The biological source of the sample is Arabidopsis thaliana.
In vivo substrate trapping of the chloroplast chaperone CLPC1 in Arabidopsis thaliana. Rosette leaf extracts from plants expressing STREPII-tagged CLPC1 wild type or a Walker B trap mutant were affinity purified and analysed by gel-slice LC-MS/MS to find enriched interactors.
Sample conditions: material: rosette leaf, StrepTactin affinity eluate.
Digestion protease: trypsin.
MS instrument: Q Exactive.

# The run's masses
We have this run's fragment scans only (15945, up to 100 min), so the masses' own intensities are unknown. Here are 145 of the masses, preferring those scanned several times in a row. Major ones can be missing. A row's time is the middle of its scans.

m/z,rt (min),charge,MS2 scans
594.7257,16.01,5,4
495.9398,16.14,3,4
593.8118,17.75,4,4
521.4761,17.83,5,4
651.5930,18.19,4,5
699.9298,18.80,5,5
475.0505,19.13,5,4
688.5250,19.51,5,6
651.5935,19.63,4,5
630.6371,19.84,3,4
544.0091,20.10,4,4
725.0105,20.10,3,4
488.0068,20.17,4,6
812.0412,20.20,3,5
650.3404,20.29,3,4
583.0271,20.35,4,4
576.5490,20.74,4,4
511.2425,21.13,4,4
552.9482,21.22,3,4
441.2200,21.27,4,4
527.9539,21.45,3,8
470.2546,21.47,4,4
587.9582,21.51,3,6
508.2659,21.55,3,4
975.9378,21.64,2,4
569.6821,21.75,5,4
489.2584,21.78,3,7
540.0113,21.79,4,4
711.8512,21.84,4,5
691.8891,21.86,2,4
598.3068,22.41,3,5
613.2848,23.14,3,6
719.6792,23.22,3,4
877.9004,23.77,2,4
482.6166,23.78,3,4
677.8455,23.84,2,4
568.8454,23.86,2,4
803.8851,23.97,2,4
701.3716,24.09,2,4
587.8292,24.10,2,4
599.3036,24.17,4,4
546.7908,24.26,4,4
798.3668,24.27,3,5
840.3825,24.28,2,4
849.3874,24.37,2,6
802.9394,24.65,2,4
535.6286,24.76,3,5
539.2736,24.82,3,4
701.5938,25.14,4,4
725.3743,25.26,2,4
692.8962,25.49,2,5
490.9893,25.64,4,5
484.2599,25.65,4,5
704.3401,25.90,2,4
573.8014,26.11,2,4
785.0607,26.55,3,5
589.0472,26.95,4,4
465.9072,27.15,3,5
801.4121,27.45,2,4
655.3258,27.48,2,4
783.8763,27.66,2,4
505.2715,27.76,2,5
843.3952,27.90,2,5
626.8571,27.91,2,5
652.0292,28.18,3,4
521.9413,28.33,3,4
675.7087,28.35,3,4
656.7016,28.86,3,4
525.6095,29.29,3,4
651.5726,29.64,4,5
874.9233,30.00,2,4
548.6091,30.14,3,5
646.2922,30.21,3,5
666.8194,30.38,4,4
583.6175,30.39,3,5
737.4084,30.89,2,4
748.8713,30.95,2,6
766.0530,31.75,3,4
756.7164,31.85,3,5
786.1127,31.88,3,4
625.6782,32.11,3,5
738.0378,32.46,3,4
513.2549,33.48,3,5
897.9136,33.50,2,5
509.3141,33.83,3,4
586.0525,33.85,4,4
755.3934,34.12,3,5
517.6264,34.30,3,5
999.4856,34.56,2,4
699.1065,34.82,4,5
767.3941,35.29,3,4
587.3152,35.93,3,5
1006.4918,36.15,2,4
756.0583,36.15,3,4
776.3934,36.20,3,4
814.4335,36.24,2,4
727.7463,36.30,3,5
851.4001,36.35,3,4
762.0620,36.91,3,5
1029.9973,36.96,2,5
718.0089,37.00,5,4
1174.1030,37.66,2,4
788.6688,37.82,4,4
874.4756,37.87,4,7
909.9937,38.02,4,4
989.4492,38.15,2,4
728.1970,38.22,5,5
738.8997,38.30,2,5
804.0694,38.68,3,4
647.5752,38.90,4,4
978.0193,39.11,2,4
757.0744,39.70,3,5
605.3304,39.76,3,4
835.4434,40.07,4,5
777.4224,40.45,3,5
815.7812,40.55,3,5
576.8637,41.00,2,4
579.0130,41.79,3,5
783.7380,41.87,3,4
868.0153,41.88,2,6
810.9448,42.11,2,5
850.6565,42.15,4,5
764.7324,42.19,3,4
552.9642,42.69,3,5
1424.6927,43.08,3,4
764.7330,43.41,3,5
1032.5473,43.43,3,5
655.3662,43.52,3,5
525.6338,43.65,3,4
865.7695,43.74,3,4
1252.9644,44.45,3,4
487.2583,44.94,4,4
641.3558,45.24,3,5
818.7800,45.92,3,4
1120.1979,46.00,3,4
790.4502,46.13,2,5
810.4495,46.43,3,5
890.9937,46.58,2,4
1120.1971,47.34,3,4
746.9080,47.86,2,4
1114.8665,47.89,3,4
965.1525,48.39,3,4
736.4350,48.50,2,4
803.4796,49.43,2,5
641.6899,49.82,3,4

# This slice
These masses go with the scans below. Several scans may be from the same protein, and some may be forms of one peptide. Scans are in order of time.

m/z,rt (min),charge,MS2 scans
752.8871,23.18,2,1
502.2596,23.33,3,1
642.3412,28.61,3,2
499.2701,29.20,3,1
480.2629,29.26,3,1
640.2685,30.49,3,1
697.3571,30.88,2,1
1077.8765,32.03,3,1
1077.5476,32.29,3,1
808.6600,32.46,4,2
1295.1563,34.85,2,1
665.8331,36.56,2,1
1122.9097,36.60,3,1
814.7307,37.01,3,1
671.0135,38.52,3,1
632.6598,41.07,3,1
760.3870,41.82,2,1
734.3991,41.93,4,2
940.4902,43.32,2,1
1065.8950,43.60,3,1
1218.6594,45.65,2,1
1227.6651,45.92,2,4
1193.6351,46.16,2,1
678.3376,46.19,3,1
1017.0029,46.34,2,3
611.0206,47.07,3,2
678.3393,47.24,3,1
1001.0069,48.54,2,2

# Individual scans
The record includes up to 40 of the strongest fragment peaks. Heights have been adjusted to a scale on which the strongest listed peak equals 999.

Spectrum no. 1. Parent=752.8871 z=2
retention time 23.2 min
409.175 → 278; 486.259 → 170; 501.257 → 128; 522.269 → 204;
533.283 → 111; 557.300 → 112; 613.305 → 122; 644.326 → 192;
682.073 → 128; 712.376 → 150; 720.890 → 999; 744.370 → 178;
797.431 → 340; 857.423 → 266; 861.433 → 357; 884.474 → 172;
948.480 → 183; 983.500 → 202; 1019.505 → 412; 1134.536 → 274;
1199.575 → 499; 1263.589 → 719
Ranking:
* KLEDASPLEIM[+15.9949]DK, 99%
Protein: 5'-adenylylsulfate reductase 2, chloroplastic (APR2, P92981)
Fragment assignments:
* 409.175 = y3
* 486.259 = b4
* 501.257 = y9-H2O^2
* 522.269 = y4
* 557.300 = b5
* 613.305 = b11-H2O^2
* 644.326 = b6
* 744.370 = p-NH3^2
* 861.433 = y7
* 884.474 = y8-CH4SO
* 948.480 = y8
* 983.500 = b9
* 1019.505 = y9
* 1134.536 = y10
* 1199.575 = y11-CH4SO
* 1263.589 = y11

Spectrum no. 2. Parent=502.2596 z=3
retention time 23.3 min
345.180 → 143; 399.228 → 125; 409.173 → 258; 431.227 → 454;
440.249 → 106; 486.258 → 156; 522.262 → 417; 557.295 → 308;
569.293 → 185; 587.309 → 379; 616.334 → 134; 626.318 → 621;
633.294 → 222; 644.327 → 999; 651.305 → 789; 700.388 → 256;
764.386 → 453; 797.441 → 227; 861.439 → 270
The same neutral mass as scan 1, at another charge and at about the same time. Recurring here: scan 1's b4, b5, b6, y3, y4 and y7.
Ranking:
* KLEDASPLEIM[+15.9949]DK, 99%
Protein: 5'-adenylylsulfate reductase 2, chloroplastic (APR2, P92981)
Fragment assignments:
* 345.180 = y3-CH4SO
* 399.228 = y7-CH4SO^2
* 409.173 = y3
* 431.227 = y7^2
* 486.258 = b4
* 522.262 = y4
* 557.295 = b5
* 587.309 = y5-CH4SO
* 616.334 = a6
* 626.318 = b6-H2O
* 633.294 = y5-H2O
* 644.327 = b6
* 651.305 = y5
* 700.388 = y6-CH4SO
* 764.386 = y6
* 797.441 = y7-CH4SO
* 861.439 = y7

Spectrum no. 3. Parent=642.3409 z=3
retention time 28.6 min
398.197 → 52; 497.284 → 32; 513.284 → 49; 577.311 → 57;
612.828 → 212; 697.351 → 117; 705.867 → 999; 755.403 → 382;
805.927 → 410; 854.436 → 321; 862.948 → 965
Ranking:
* SLNTVWAQHLSEEVRR, 90%
Protein: Large ribosomal subunit protein uL3z (ARP1, P17094)
Fragment assignments:
* 513.284 = y8^2
* 577.311 = y9^2
* 612.828 = y10^2
* 697.351 = y11-NH3^2
* 705.867 = y11^2
* 755.403 = y12^2
* 805.927 = y13^2
* 854.436 = y14-NH3^2
* 862.948 = y14^2

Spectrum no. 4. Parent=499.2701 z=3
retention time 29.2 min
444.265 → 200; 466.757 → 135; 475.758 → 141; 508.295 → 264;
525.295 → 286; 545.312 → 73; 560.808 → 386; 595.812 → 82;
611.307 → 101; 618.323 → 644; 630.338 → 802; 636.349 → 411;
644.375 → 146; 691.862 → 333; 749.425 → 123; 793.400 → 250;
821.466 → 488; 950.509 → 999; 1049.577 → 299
Ranking:
* LFDAVEK[+57.0215]QYGIR, 75%
Protein: 5'-adenylylsulfate reductase 2, chloroplastic (APR2, P92981), if the peptide is right
Fragment assignments:
* 466.757 = y7-H2O^2
* 475.758 = y7^2
* 508.295 = y4
* 525.295 = y8^2
* 560.808 = y9^2
* 618.323 = y10^2
* 636.349 = y5
* 691.862 = y11^2
* 821.466 = y6
* 950.509 = y7
* 1049.577 = y8

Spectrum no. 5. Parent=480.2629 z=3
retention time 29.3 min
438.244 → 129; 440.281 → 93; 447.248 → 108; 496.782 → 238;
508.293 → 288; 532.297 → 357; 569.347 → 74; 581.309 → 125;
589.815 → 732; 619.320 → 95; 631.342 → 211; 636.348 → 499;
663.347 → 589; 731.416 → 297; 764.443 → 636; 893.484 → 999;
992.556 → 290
Ranking:
* LFDAVEKQYGIR, 99%
Protein: 5'-adenylylsulfate reductase 2, chloroplastic (APR2, P92981)
Fragment assignments:
* 438.244 = y7-H2O^2
* 447.248 = y7^2
* 496.782 = y8^2
* 508.293 = y4
* 532.297 = y9^2
* 581.309 = y10-NH3^2
* 589.815 = y10^2
* 619.320 = y5-NH3
* 636.348 = y5
* 663.347 = y11^2
* 764.443 = y6
* 893.484 = y7
* 992.556 = y8

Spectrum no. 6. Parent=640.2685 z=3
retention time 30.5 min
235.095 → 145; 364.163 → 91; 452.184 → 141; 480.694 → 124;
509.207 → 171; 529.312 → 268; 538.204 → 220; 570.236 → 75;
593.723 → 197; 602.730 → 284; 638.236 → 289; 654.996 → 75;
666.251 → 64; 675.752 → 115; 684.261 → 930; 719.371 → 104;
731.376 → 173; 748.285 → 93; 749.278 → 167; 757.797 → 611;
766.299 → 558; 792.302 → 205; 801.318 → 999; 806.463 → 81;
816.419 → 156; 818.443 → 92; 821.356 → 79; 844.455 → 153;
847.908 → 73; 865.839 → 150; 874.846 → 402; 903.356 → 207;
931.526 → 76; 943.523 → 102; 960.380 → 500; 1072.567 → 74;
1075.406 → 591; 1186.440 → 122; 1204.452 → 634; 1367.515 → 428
Ranking:
* GLFSFYEDGHQEC[+57.0215]C[+57.0215]R[+14.0157], 70%
* GLFSFYEDGHQE[+14.0157]C[+57.0215]C[+57.0215]R, 20%
The fragments leave the site open.
Protein: 5'-adenylylsulfate reductase 2, chloroplastic (APR2, P92981) (or a close relative)
Fragment assignments (first sequence):
* 452.184 = y6^2
* 480.694 = y7^2
* 538.204 = y8^2
* 593.723 = y9-H2O^2
* 602.730 = y9^2
* 638.236 = y4
* 675.752 = y10-NH3^2
* 684.261 = y10^2
* 748.285 = y5-H2O
* 749.278 = y5-NH3
* 757.797 = y11^2
* 766.299 = y5
* 792.302 = y12-H2O^2
* 801.318 = y12^2
* 865.839 = b14^2
* 874.846 = y13^2
* 903.356 = y6
* 960.380 = y7
* 1075.406 = y8
* 1186.440 = y9-H2O
* 1204.452 = y9
* 1367.515 = y10

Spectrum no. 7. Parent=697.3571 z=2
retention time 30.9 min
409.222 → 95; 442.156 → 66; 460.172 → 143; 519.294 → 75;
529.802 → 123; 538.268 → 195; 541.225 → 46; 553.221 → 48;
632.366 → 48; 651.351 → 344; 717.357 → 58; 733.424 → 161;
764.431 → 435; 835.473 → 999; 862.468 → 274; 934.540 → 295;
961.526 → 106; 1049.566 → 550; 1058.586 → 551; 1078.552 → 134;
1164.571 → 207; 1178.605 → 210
Ranking:
* SGAEDVALIEYAR, 99%
Protein: 5'-adenylylsulfate reductase 2, chloroplastic (APR2, P92981)
Fragment assignments:
* 409.222 = y3
* 442.156 = b5-H2O
* 460.172 = b5
* 538.268 = y4
* 541.225 = b6-H2O
* 651.351 = y5
* 764.431 = y6
* 835.473 = y7
* 934.540 = y8
* 1049.566 = y9
* 1178.605 = y10

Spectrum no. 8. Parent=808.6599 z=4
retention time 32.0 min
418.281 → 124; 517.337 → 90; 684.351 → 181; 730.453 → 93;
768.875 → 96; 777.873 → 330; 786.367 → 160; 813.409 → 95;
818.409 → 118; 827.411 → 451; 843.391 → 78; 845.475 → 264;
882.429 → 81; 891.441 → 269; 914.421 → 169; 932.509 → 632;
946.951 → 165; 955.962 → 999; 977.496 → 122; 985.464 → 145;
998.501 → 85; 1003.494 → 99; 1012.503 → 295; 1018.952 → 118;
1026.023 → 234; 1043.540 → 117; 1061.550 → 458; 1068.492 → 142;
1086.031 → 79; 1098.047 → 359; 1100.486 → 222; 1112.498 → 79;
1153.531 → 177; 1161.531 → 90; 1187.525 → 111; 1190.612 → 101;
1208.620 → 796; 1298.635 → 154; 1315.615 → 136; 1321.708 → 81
Ranking:
* GNIKEEDGAADSKPAAVQEIFESN[+0.9840]NVVALSK, 85%
* GNIKEEDGAADSKPAAVQEIFESNN[+0.9840]VVALSK, 10%
The fragments leave the site open.
Protein: 5'-adenylylsulfate reductase 2, chloroplastic (APR2, P92981)
Fragment assignments (first sequence):
* 517.337 = y5
* 730.453 = y7
* 768.875 = b16-H2O^2
* 777.873 = b16^2
* 786.367 = b7
* 818.409 = b17-H2O^2
* 827.411 = b17^2
* 843.391 = b8
* 845.475 = y8
* 882.429 = b18-H2O^2
* 891.441 = b18^2
* 914.421 = b9
* 932.509 = y9
* 946.951 = b19-H2O^2
* 955.962 = b19^2
* 985.464 = b10
* 1003.494 = b20-H2O^2
* 1012.503 = b20^2
* 1043.540 = y10-H2O
* 1061.550 = y10
* 1086.031 = b21^2
* 1100.486 = b11
* 1187.525 = b12
* 1190.612 = y11-H2O
* 1208.620 = y11
* 1315.615 = b13
* 1321.708 = y12

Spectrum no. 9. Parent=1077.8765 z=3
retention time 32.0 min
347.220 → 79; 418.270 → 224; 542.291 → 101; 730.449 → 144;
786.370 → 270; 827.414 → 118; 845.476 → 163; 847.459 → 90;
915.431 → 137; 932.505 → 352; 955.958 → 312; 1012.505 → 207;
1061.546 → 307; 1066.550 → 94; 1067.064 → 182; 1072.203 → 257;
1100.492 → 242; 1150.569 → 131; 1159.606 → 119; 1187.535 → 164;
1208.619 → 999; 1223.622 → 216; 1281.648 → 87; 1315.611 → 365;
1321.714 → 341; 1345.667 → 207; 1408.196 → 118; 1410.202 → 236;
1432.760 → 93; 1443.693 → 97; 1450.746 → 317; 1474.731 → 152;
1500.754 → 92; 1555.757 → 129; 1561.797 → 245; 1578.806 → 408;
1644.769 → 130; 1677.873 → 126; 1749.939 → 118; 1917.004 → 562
Same neutral mass as scan 8, in a different charge state and at about the same time. The peaks in common include that scan's b19^2, b20^2, y7, y8, y9, y10, y11 and y12.
Ranking:
* GNIKEEDGAADSKPAAVQEIFESN[+0.9840]NVVALSK, 95%
Protein: 5'-adenylylsulfate reductase 2, chloroplastic (APR2, P92981)
Fragment assignments:
* 418.270 = y4
* 542.291 = b5
* 730.449 = y7
* 786.370 = b7
* 827.414 = b17^2
* 845.476 = y8
* 932.505 = y9
* 955.958 = b19^2
* 1012.505 = b20^2
* 1061.546 = y10
* 1066.550 = y20^2
* 1072.203 = p-NH3^3
* 1100.492 = b11
* 1150.569 = b22^2
* 1159.606 = y22^2
* 1187.535 = b12
* 1208.619 = y11
* 1223.622 = y24^2
* 1315.611 = b13
* 1321.714 = y12
* 1345.667 = y26^2
* 1410.202 = y27^2
* 1432.760 = y13-H2O
* 1450.746 = y13
* 1561.797 = y14-NH3
* 1578.806 = y14
* 1677.873 = y15
* 1917.004 = y18

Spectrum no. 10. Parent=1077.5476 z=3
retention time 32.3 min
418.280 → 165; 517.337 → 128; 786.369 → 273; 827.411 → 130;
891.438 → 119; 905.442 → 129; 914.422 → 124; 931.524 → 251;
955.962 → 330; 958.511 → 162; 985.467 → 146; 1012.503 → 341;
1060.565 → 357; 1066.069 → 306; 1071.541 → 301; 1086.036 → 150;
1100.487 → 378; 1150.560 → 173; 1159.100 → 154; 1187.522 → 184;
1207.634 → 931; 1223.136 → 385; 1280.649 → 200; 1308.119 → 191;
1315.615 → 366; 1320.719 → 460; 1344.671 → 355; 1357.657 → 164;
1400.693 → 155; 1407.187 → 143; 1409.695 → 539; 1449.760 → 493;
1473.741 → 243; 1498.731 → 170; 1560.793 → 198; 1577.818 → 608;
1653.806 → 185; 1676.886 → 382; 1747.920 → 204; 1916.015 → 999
Relative to scan 9, this peptide measures about 0.99 Da lighter. Shared peaks include scan 9's b7, b11, b12, b13, b17^2, b19^2, b20^2 and b22^2. Moved by the same mass: that scan's y9 to 931.524, y10 to 1060.565, y11 to 1207.634, y12 to 1320.719, y13 to 1449.760.
Ranking:
* GNIKEEDGAADSKPAAVQEIFESNNVVALSK, 99%
Protein: 5'-adenylylsulfate reductase 2, chloroplastic (APR2, P92981)
Fragment assignments:
* 517.337 = y5
* 786.369 = b7
* 827.411 = b17^2
* 891.438 = b18^2
* 914.422 = b9
* 931.524 = y9
* 955.962 = b19^2
* 958.511 = y18^2
* 985.467 = b10
* 1012.503 = b20^2
* 1060.565 = y10
* 1066.069 = y20^2
* 1071.541 = p-H2O^3
* 1086.036 = b21^2
* 1100.487 = b11
* 1150.560 = b22^2
* 1159.100 = y22^2
* 1187.522 = b12
* 1207.634 = y11
* 1223.136 = y24^2
* 1280.649 = y25^2
* 1308.119 = b25^2
* 1315.615 = b13
* 1320.719 = y12
* 1357.657 = b26^2
* 1400.693 = y27-H2O^2
* 1407.187 = b27^2
* 1409.695 = y27^2
* 1449.760 = y13
* 1473.741 = y28^2
* 1560.793 = y14-NH3
* 1577.818 = y14
* 1653.806 = b17
* 1676.886 = y15
* 1747.920 = y16
* 1916.015 = y18

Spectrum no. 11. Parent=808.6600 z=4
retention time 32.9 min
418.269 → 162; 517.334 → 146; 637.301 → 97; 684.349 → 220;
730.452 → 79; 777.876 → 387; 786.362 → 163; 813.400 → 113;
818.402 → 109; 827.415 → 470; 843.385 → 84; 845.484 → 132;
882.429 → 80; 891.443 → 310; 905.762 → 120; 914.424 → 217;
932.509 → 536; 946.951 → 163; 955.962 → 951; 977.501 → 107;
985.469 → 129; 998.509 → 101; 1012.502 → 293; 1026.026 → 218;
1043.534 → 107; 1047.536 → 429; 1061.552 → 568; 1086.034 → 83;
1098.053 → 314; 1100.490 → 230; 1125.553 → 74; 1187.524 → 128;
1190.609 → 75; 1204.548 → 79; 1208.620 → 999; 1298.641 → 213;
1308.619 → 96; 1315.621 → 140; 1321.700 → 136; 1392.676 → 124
The same precursor as scan 8. Recurring here: that scan's b21^2, y5, y7, y8, y9, y10, y11 and y12.
Ranking:
* GNIKEEDGAADSKPAAVQEIFESN[+0.9840]NVVALSK, 90%
* GNIKEEDGAADSKPAAVQEIFESNN[+0.9840]VVALSK, 10%
The fragments leave the site open.
Protein: 5'-adenylylsulfate reductase 2, chloroplastic (APR2, P92981)
Fragment assignments (first sequence):
* 418.269 = y4
* 517.334 = y5
* 730.452 = y7
* 777.876 = b16^2
* 786.362 = b7
* 818.402 = b17-H2O^2
* 827.415 = b17^2
* 843.385 = b8
* 845.484 = y8
* 882.429 = b18-H2O^2
* 891.443 = b18^2
* 905.762 = b26^3
* 914.424 = b9
* 932.509 = y9
* 946.951 = b19-H2O^2
* 955.962 = b19^2
* 985.469 = b10
* 1012.502 = b20^2
* 1043.534 = y10-H2O
* 1061.552 = y10
* 1086.034 = b21^2
* 1100.490 = b11
* 1187.524 = b12
* 1190.609 = y11-H2O
* 1208.620 = y11
* 1308.619 = b25^2
* 1315.621 = b13
* 1321.700 = y12

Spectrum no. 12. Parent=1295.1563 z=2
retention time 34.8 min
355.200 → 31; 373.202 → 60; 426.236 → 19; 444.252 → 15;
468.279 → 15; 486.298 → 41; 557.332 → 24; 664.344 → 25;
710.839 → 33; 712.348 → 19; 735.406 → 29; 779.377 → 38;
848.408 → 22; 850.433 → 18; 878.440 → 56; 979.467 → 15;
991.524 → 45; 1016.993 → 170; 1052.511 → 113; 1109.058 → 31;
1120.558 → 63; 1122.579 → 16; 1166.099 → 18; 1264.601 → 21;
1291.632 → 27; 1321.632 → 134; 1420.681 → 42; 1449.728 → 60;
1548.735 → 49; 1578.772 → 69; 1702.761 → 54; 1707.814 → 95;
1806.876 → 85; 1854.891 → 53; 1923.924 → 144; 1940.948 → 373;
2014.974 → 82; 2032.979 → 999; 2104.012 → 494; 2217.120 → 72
Ranking:
* ASTLIAPEVEEKGGEVEDFEQLAK, 99%
Protein: 5'-adenylylsulfate reductase 2, chloroplastic (APR2, P92981)
Fragment assignments:
* 355.200 = b4-H2O
* 468.279 = b5-H2O
* 486.298 = b5
* 557.332 = b6
* 735.406 = y6
* 850.433 = y7
* 1016.993 = y18^2
* 1052.511 = y19^2
* 1109.058 = y20^2
* 1122.579 = b11-H2O
* 1264.601 = y11
* 1321.632 = y12
* 1449.728 = y13
* 1578.772 = y14
* 1707.814 = y15
* 1806.876 = y16
* 1854.891 = b18
* 2014.974 = y18-H2O
* 2032.979 = y18
* 2104.012 = y19

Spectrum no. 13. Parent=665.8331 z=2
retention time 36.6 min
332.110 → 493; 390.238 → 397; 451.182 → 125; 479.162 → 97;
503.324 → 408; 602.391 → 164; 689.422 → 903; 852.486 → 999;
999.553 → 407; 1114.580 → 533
Ranking:
* DTDFYSVLGVSK, 99%
Protein: Uncharacterized protein (C24_LOCUS20762, A0A5S9Y0X2)
Fragment assignments:
* 332.110 = b3
* 390.238 = y4
* 503.324 = y5
* 602.391 = y6
* 689.422 = y7
* 852.486 = y8
* 999.553 = y9
* 1114.580 = y10

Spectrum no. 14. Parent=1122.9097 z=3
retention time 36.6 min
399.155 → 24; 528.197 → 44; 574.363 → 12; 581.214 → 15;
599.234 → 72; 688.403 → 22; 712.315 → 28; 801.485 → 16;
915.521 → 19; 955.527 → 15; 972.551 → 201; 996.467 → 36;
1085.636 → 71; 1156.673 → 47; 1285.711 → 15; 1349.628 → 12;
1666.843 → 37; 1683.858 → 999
Ranking:
* KFIEDFLQTLPHVDLIQGYGMTESTAVGTR, 60%
Protein: 4-coumarate--CoA ligase-like 6 (4CLL6, Q84P24), if the peptide is right
Fragment assignments:
* 955.527 = b16^2
* 1666.843 = b14-NH3
* 1683.858 = b14

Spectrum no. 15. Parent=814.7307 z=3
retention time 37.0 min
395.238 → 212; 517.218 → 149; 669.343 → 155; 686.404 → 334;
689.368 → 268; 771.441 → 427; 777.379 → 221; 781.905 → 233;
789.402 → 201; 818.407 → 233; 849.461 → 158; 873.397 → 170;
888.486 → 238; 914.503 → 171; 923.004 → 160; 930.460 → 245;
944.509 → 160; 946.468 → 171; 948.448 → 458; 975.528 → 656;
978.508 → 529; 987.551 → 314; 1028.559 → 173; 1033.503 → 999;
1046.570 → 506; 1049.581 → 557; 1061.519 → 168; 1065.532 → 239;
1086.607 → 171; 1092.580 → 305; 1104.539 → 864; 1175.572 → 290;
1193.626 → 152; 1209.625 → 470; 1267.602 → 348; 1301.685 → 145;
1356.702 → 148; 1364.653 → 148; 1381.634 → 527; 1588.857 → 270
Ranking:
* FTKDDAVGGGINYASQEFFFTK, 90%
Protein: Ran-binding protein M homolog (RANBPM, F4HYD7)
Fragment assignments:
* 689.368 = y5
* 777.379 = b7
* 818.407 = y6
* 946.468 = y7
* 948.448 = b10
* 1033.503 = y8
* 1061.519 = b11
* 1104.539 = y9
* 1175.572 = b12
* 1267.602 = y10
* 1381.634 = y11

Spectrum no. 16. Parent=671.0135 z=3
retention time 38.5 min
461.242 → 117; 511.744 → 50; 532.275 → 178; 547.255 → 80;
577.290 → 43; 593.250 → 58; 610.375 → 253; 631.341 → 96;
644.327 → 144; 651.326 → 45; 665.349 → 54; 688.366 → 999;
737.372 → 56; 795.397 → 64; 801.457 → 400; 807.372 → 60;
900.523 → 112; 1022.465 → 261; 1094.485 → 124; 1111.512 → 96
Ranking:
* IAGNFGTYESAVLGVANAEK, 90%
Protein: Probable mitochondrial saccharopine dehydrogenase-like oxidoreductase At5g39410 (At5g39410, Q8LGI2)
Fragment assignments:
* 461.242 = y4
* 532.275 = y5
* 631.341 = y6
* 665.349 = p-NH3^3
* 688.366 = y7
* 801.457 = y8
* 807.372 = b8-NH3
* 900.523 = y9
* 1022.465 = b10-H2O
* 1094.485 = b11-NH3
* 1111.512 = b11

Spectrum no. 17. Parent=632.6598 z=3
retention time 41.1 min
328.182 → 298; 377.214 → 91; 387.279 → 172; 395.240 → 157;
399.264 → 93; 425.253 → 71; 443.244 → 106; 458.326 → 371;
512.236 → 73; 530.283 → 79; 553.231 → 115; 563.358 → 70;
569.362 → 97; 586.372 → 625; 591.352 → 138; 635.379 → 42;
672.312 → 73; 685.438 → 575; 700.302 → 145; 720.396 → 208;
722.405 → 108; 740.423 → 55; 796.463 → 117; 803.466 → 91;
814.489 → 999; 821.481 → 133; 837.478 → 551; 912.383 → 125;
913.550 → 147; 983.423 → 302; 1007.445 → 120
Ranking:
* IEYM[+15.9949]FPDAVEVQALVR, 99%
Protein: 5'-adenylylsulfate reductase 2, chloroplastic (APR2, P92981) (or a close relative)
Fragment assignments:
* 387.279 = y3
* 512.236 = internal PDAVE
* 553.231 = b4
* 586.372 = y5
* 672.312 = a5
* 685.438 = y6
* 700.302 = b5
* 796.463 = y7-H2O
* 814.489 = y7
* 912.383 = b7
* 913.550 = y8
* 983.423 = b8
Likely interfering peptide: LVDVPPLSPVEV, 2+, precursor 632.37. Ions: y5 530.283, y7 740.423, b8 821.481, y8 837.478

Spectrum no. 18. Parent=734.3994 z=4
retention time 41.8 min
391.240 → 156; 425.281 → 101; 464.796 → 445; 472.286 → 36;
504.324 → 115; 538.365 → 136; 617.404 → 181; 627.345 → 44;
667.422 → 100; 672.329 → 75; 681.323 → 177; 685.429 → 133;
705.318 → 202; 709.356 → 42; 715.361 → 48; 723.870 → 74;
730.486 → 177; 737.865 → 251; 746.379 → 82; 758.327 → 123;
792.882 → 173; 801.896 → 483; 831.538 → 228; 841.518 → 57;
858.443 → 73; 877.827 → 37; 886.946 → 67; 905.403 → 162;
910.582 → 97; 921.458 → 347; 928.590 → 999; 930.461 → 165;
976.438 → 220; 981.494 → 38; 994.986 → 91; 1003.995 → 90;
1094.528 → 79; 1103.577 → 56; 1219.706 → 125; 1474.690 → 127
Ranking:
* ADGEQKEFAKQELQLGSFPTILLFPK, 99%
Protein: 5'-adenylylsulfate reductase 2, chloroplastic (APR2, P92981)
Fragment assignments:
* 391.240 = y3
* 464.796 = y8^2
* 504.324 = y4
* 538.365 = internal PTILL
* 617.404 = y5
* 681.323 = b12^2
* 685.429 = internal PTILLF
* 730.486 = y6
* 737.865 = b13^2
* 758.327 = b7
* 792.882 = b14-H2O^2
* 801.896 = b14^2
* 831.538 = y7
* 858.443 = b15^2
* 886.946 = b16^2
* 905.403 = b8
* 910.582 = y8-H2O
* 921.458 = b17-H2O^2
* 928.590 = y8
* 930.461 = b17^2
* 976.438 = b9
* 994.986 = b18-H2O^2
* 1003.995 = b18^2
* 1094.528 = b20-NH3^2
* 1219.706 = y11

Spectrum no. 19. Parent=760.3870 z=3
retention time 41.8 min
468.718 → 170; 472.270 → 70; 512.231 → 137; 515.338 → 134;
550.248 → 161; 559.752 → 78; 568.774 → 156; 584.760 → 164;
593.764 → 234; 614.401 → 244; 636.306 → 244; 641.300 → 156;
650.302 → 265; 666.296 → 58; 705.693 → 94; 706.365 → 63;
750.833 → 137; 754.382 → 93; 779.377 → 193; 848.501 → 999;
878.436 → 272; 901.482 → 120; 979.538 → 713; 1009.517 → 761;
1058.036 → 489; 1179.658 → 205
Ranking:
* YPSEHRDVDSLMSFVNLLR selected as M+1, 99%
Protein: 5'-adenylylsulfate reductase 2, chloroplastic (APR2, P92981)
Fragment assignments:
* 515.338 = y4
* 550.248 = b9^2
* 584.760 = b10-H2O^2
* 593.764 = b10^2
* 614.401 = y5
* 641.300 = b11-H2O^2
* 650.302 = b11^2
* 705.693 = y18^3
* 750.833 = b13-NH3^2
* 754.382 = p-NH3^3
* 848.501 = y7
* 901.482 = y15^2
* 979.538 = y8
* 1009.517 = y17^2
* 1058.036 = y18^2
* 1179.658 = y10

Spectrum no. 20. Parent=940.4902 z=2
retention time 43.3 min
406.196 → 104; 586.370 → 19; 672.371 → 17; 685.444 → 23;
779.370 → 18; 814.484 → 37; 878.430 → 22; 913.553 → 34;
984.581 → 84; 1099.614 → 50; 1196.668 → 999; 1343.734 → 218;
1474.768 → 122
Compared with scan 17, the neutral mass is about 15.99 Da lighter. Shared peaks include that scan's y5, y6, y7 and y8.
Ranking:
* IEYMFPDAVEVQALVR, 99%
Protein: 5'-adenylylsulfate reductase 2, chloroplastic (APR2, P92981) (or a close relative)
Fragment assignments:
* 406.196 = b3
* 586.370 = y5
* 672.371 = y12^2
* 685.444 = y6
* 814.484 = y7
* 913.553 = y8
* 984.581 = y9
* 1099.614 = y10
* 1196.668 = y11
* 1343.734 = y12
* 1474.768 = y13

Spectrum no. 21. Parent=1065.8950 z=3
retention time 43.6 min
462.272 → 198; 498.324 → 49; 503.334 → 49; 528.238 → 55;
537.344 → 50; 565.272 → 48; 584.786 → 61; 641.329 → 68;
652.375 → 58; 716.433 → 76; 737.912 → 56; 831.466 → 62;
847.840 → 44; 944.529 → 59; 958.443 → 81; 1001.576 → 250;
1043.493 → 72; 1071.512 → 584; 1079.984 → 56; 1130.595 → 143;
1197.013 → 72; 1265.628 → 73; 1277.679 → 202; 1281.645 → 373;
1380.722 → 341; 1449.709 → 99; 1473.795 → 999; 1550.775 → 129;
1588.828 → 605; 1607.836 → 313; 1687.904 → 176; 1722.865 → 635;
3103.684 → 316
Ranking:
* DQSPGTRSEIPIVQVDPVFEGLDGGVGSLVK, 90%
Protein: 5'-adenylylsulfate reductase 2, chloroplastic (APR2, P92981)
Fragment assignments:
* 537.344 = internal PIVQV
* 584.786 = b11^2
* 641.329 = b12^2
* 716.433 = y8
* 831.466 = y9
* 944.529 = y10
* 1001.576 = y11
* 1071.512 = b10
* 1130.595 = y12
* 1277.679 = y13
* 1281.645 = b12
* 1380.722 = b13
* 1473.795 = y15
* 1588.828 = y16
* 1607.836 = b15
* 1687.904 = y17
* 1722.865 = b16

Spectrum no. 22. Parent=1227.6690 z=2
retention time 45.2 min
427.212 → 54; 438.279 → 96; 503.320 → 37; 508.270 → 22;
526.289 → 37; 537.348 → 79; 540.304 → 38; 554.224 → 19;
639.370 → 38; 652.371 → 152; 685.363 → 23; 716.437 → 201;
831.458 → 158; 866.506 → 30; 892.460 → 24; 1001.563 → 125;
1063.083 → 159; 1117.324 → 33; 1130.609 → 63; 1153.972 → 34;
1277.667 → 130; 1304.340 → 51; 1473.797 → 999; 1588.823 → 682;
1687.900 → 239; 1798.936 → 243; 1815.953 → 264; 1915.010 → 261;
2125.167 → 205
Against scan 21, the neutral mass is about 741.34 Da lighter. Recurring here: that scan's y8, y9, y11, y12, y13, y15, y16 and y17. Moved by the same mass: scan 21's b12 to 540.304 (b5 here), b13 to 639.370 (b6 here), b15 to 866.506 (b8 here).
Ranking:
* SEIPIVQVDPVFEGLDGGVGSLVK, 99%
Protein: 5'-adenylylsulfate reductase 2, chloroplastic (APR2, P92981)
Fragment assignments:
* 503.320 = y5
* 540.304 = b5
* 639.370 = b6
* 652.371 = internal PIVQVD
* 716.437 = y8
* 831.458 = y9
* 866.506 = b8
* 1001.563 = y11
* 1063.083 = y21^2
* 1130.609 = y12
* 1277.667 = y13
* 1473.797 = y15
* 1588.823 = y16
* 1687.900 = y17
* 1798.936 = y18-NH3
* 1815.953 = y18
* 1915.010 = y19
* 2125.167 = y21

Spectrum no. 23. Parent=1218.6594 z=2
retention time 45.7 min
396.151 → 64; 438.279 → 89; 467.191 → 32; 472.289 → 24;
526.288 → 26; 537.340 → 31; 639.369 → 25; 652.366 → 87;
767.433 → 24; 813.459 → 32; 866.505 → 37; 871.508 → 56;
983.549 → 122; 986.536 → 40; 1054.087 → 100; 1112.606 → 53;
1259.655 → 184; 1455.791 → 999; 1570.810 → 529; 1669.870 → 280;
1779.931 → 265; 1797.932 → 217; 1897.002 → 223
Ranking:
* SEIPIVQVDPVFEGLD[-18.0106]GGVGSLVK, 30%
* SEIPIVQVDPVFEGLDGGVGS[-18.0106]LVK, 5%
The fragments leave the site open.
Protein: 5'-adenylylsulfate reductase 2, chloroplastic (APR2, P92981), if the peptide is right
Fragment assignments (first sequence):
* 537.340 = internal PIVQV
* 639.369 = b6
* 652.366 = internal PIVQVD
* 767.433 = b7
* 813.459 = y9
* 866.505 = b8
* 983.549 = y11
* 1054.087 = y21^2
* 1112.606 = y12
* 1259.655 = y13
* 1455.791 = y15
* 1570.810 = y16
* 1669.870 = y17
* 1779.931 = y18-H2O
* 1797.932 = y18
* 1897.002 = y19

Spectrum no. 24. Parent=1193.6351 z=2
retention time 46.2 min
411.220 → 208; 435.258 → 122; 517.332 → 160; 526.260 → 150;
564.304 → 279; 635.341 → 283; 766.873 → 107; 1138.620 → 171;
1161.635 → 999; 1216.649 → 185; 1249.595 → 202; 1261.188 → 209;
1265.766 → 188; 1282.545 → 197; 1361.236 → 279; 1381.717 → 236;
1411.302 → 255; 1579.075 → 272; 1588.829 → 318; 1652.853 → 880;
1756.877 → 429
Ranking:
* [-17.0265]-QIPIEAVFQKDEM[+15.9949]IDIIGVTK, 90%
Protein: Large ribosomal subunit protein uL3z (ARP1, P17094)
Fragment assignments:
* 435.258 = b4
* 517.332 = y5
* 564.304 = b5
* 635.341 = b6
* 1161.635 = p-CH4SO^2
* 1381.717 = b12
* 1652.853 = y14
* 1756.877 = b15

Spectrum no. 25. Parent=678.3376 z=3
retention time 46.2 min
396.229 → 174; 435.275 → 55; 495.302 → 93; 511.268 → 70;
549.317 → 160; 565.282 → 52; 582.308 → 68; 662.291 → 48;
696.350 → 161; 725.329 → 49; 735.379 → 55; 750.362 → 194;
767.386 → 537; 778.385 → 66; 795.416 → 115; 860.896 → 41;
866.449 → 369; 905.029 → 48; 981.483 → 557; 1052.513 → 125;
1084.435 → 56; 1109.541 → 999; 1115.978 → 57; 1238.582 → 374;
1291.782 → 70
Ranking:
* WNPLANVEGADVW[+31.9898]NFLR, 90%
Protein: 5'-adenylylsulfate reductase 2, chloroplastic (APR2, P92981)
Fragment assignments:
* 396.229 = internal NPLA
* 435.275 = y3
* 511.268 = b4
* 549.317 = y4
* 565.282 = b5-NH3
* 582.308 = b5
* 696.350 = b6
* 750.362 = y5-NH3
* 767.386 = y5
* 778.385 = b7-NH3
* 795.416 = b7
* 866.449 = y6
* 981.483 = b9
* 1052.513 = b10
* 1109.541 = y9
* 1238.582 = y10

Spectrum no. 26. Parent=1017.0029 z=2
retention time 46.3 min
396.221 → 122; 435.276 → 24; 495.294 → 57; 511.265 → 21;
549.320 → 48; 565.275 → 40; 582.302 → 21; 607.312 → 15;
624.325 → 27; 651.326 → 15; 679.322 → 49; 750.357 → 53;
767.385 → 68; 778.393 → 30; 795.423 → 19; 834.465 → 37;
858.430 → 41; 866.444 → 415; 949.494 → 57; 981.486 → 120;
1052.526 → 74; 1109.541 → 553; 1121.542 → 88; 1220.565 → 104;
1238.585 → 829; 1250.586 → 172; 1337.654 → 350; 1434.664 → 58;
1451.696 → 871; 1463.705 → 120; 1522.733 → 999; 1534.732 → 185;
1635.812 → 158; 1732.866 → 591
Same neutral mass as scan 25, at another charge and at about the same time. Shared peaks include scan 25's b9, b10, y3, y4, y5, y6, y9 and y10.
Ranking:
* WNPLANVEGADVW[+31.9898]NFLR, 90%
Protein: 5'-adenylylsulfate reductase 2, chloroplastic (APR2, P92981)
Fragment assignments:
* 435.276 = y3
* 495.294 = internal PLANV
* 511.265 = b4
* 549.320 = y4
* 565.275 = b5-NH3
* 582.302 = b5
* 679.322 = b6-NH3
* 750.357 = y5-NH3
* 767.385 = y5
* 778.393 = b7-NH3
* 795.423 = b7
* 858.430 = y15-NH3^2
* 866.444 = y6
* 981.486 = b9
* 1052.526 = b10
* 1109.541 = y9
* 1220.565 = y10-H2O
* 1238.585 = y10
* 1337.654 = y11
* 1434.664 = y12-NH3
* 1451.696 = y12
* 1522.733 = y13
* 1635.812 = y14
* 1732.866 = y15

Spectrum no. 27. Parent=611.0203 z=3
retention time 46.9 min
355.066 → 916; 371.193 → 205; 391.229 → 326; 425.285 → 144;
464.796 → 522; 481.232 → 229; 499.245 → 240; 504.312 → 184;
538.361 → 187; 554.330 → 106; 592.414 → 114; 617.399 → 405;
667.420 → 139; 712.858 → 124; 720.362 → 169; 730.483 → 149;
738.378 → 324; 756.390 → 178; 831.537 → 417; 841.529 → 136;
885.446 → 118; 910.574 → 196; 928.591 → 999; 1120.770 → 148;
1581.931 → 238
Compared with scan 18, this peptide measures about 1103.53 Da lighter. Shared peaks include scan 18's y3, y4, y5, y6, y7, y8 and y8^2.
Ranking:
* QELQLGSFPTILLFPK, 99%
Protein: 5'-adenylylsulfate reductase 2, chloroplastic (APR2, P92981)
Fragment assignments:
* 371.193 = b3
* 391.229 = y3
* 464.796 = y8^2
* 481.232 = b4-H2O
* 499.245 = b4
* 504.312 = y4
* 538.361 = internal PTILL
* 617.399 = y5
* 730.483 = y6
* 738.378 = b7-H2O
* 756.390 = b7
* 831.537 = y7
* 885.446 = b8-H2O
* 910.574 = y8-H2O
* 928.591 = y8

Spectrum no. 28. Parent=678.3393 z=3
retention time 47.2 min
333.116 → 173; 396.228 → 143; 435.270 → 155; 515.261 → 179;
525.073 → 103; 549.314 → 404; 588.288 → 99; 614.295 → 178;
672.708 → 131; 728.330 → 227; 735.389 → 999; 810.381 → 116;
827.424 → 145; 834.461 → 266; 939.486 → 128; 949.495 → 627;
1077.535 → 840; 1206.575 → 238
Ranking:
* W[+31.9898]NPLANVEGADVWNFLR, 85%
Protein: 5'-adenylylsulfate reductase 2, chloroplastic (APR2, P92981)
Fragment assignments:
* 333.116 = b2
* 435.270 = y3
* 549.314 = y4
* 614.295 = b5
* 728.330 = b6
* 735.389 = y5
* 810.381 = b7-NH3
* 834.461 = y6
* 949.495 = y7
* 1077.535 = y9
* 1206.575 = y10

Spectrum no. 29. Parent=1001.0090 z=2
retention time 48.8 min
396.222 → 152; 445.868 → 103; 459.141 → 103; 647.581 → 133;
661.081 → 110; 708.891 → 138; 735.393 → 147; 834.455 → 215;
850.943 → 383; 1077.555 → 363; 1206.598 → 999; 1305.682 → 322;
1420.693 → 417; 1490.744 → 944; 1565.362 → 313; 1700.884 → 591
Compared with scan 25, this peptide measures about 31.99 Da lighter. Moved by the same mass: scan 25's y5 to 735.393, y6 to 834.455, y9 to 1077.555, y10 to 1206.598.
Ranking:
* WNPLANVEGADVWNFLR, 90%
Protein: 5'-adenylylsulfate reductase 2, chloroplastic (APR2, P92981)
Fragment assignments:
* 735.393 = y5
* 834.455 = y6
* 850.943 = y15^2
* 1077.555 = y9
* 1206.598 = y10
* 1305.682 = y11
* 1490.744 = y13
* 1700.884 = y15

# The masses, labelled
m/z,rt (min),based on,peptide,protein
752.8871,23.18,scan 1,KLEDASPLEIM[+15.9949]DK,APR2
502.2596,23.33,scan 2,KLEDASPLEIM[+15.9949]DK,APR2
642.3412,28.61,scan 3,SLNTVWAQHLSEEVRR,ARP1
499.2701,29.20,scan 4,LFDAVEK[+57.0215]QYGIR (uncertain),"APR2, if the peptide is right"
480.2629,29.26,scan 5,LFDAVEKQYGIR,APR2
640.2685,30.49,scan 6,GLFSFYEDGHQEC[+57.0215]C[+57.0215]R[+14.0157] (site uncertain),APR2 (or a close relative)
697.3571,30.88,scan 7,SGAEDVALIEYAR,APR2
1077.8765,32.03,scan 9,GNIKEEDGAADSKPAAVQEIFESN[+0.9840]NVVALSK,APR2
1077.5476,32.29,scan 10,GNIKEEDGAADSKPAAVQEIFESNNVVALSK,APR2
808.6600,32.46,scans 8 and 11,GNIKEEDGAADSKPAAVQEIFESN[+0.9840]NVVALSK (site uncertain),APR2
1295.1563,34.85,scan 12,ASTLIAPEVEEKGGEVEDFEQLAK,APR2
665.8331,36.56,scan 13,DTDFYSVLGVSK,Uncharacterized protein (A0A5S9Y0X2)
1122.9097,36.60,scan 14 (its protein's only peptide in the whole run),KFIEDFLQTLPHVDLIQGYGMTESTAVGTR (uncertain),"4CLL6, if the peptide is right (rests on one peptide)"
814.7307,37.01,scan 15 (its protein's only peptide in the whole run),FTKDDAVGGGINYASQEFFFTK,RANBPM (rests on one peptide)
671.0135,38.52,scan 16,IAGNFGTYESAVLGVANAEK,At5g39410
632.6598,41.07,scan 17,IEYM[+15.9949]FPDAVEVQALVR,APR2 (or a close relative)
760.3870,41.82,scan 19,YPSEHRDVDSLMSFVNLLR selected as M+1,APR2
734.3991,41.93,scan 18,ADGEQKEFAKQELQLGSFPTILLFPK,APR2
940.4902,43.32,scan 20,IEYMFPDAVEVQALVR,APR2 (or a close relative)
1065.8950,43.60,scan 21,DQSPGTRSEIPIVQVDPVFEGLDGGVGSLVK,APR2
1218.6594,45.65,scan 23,SEIPIVQVDPVFEGLD[-18.0106]GGVGSLVK (only a guess),"APR2, if the peptide is right"
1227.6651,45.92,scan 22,SEIPIVQVDPVFEGLDGGVGSLVK,APR2
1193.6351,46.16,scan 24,[-17.0265]-QIPIEAVFQKDEM[+15.9949]IDIIGVTK,ARP1
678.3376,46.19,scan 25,WNPLANVEGADVW[+31.9898]NFLR,APR2
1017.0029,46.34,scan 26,WNPLANVEGADVW[+31.9898]NFLR,APR2
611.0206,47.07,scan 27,QELQLGSFPTILLFPK,APR2
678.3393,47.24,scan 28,W[+31.9898]NPLANVEGADVWNFLR,APR2
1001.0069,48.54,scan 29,WNPLANVEGADVWNFLR,APR2

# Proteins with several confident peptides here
- Scans 1, 2, 5, 6, 7, 8, 9, 10, 11, 12, 17, 18, 19, 20, 21, 22, 25, 26, 27, 28 and 29: 13 peptides of 5'-adenylylsulfate reductase 2, chloroplastic (APR2, P92981). These scans cover residues 67-103, 117-129, 152-179, 182-196, 220-267, 319-349, 403-428 and 436-454 of its 454 residues. 2 of the peptides could also come from a close relative. Scans 4 and 23 may belong here too.
- Scans 3 and 24: 2 peptides of Large ribosomal subunit protein uL3z (ARP1, P17094). These scans cover residues 101-116 and 205-225 of its 389 residues.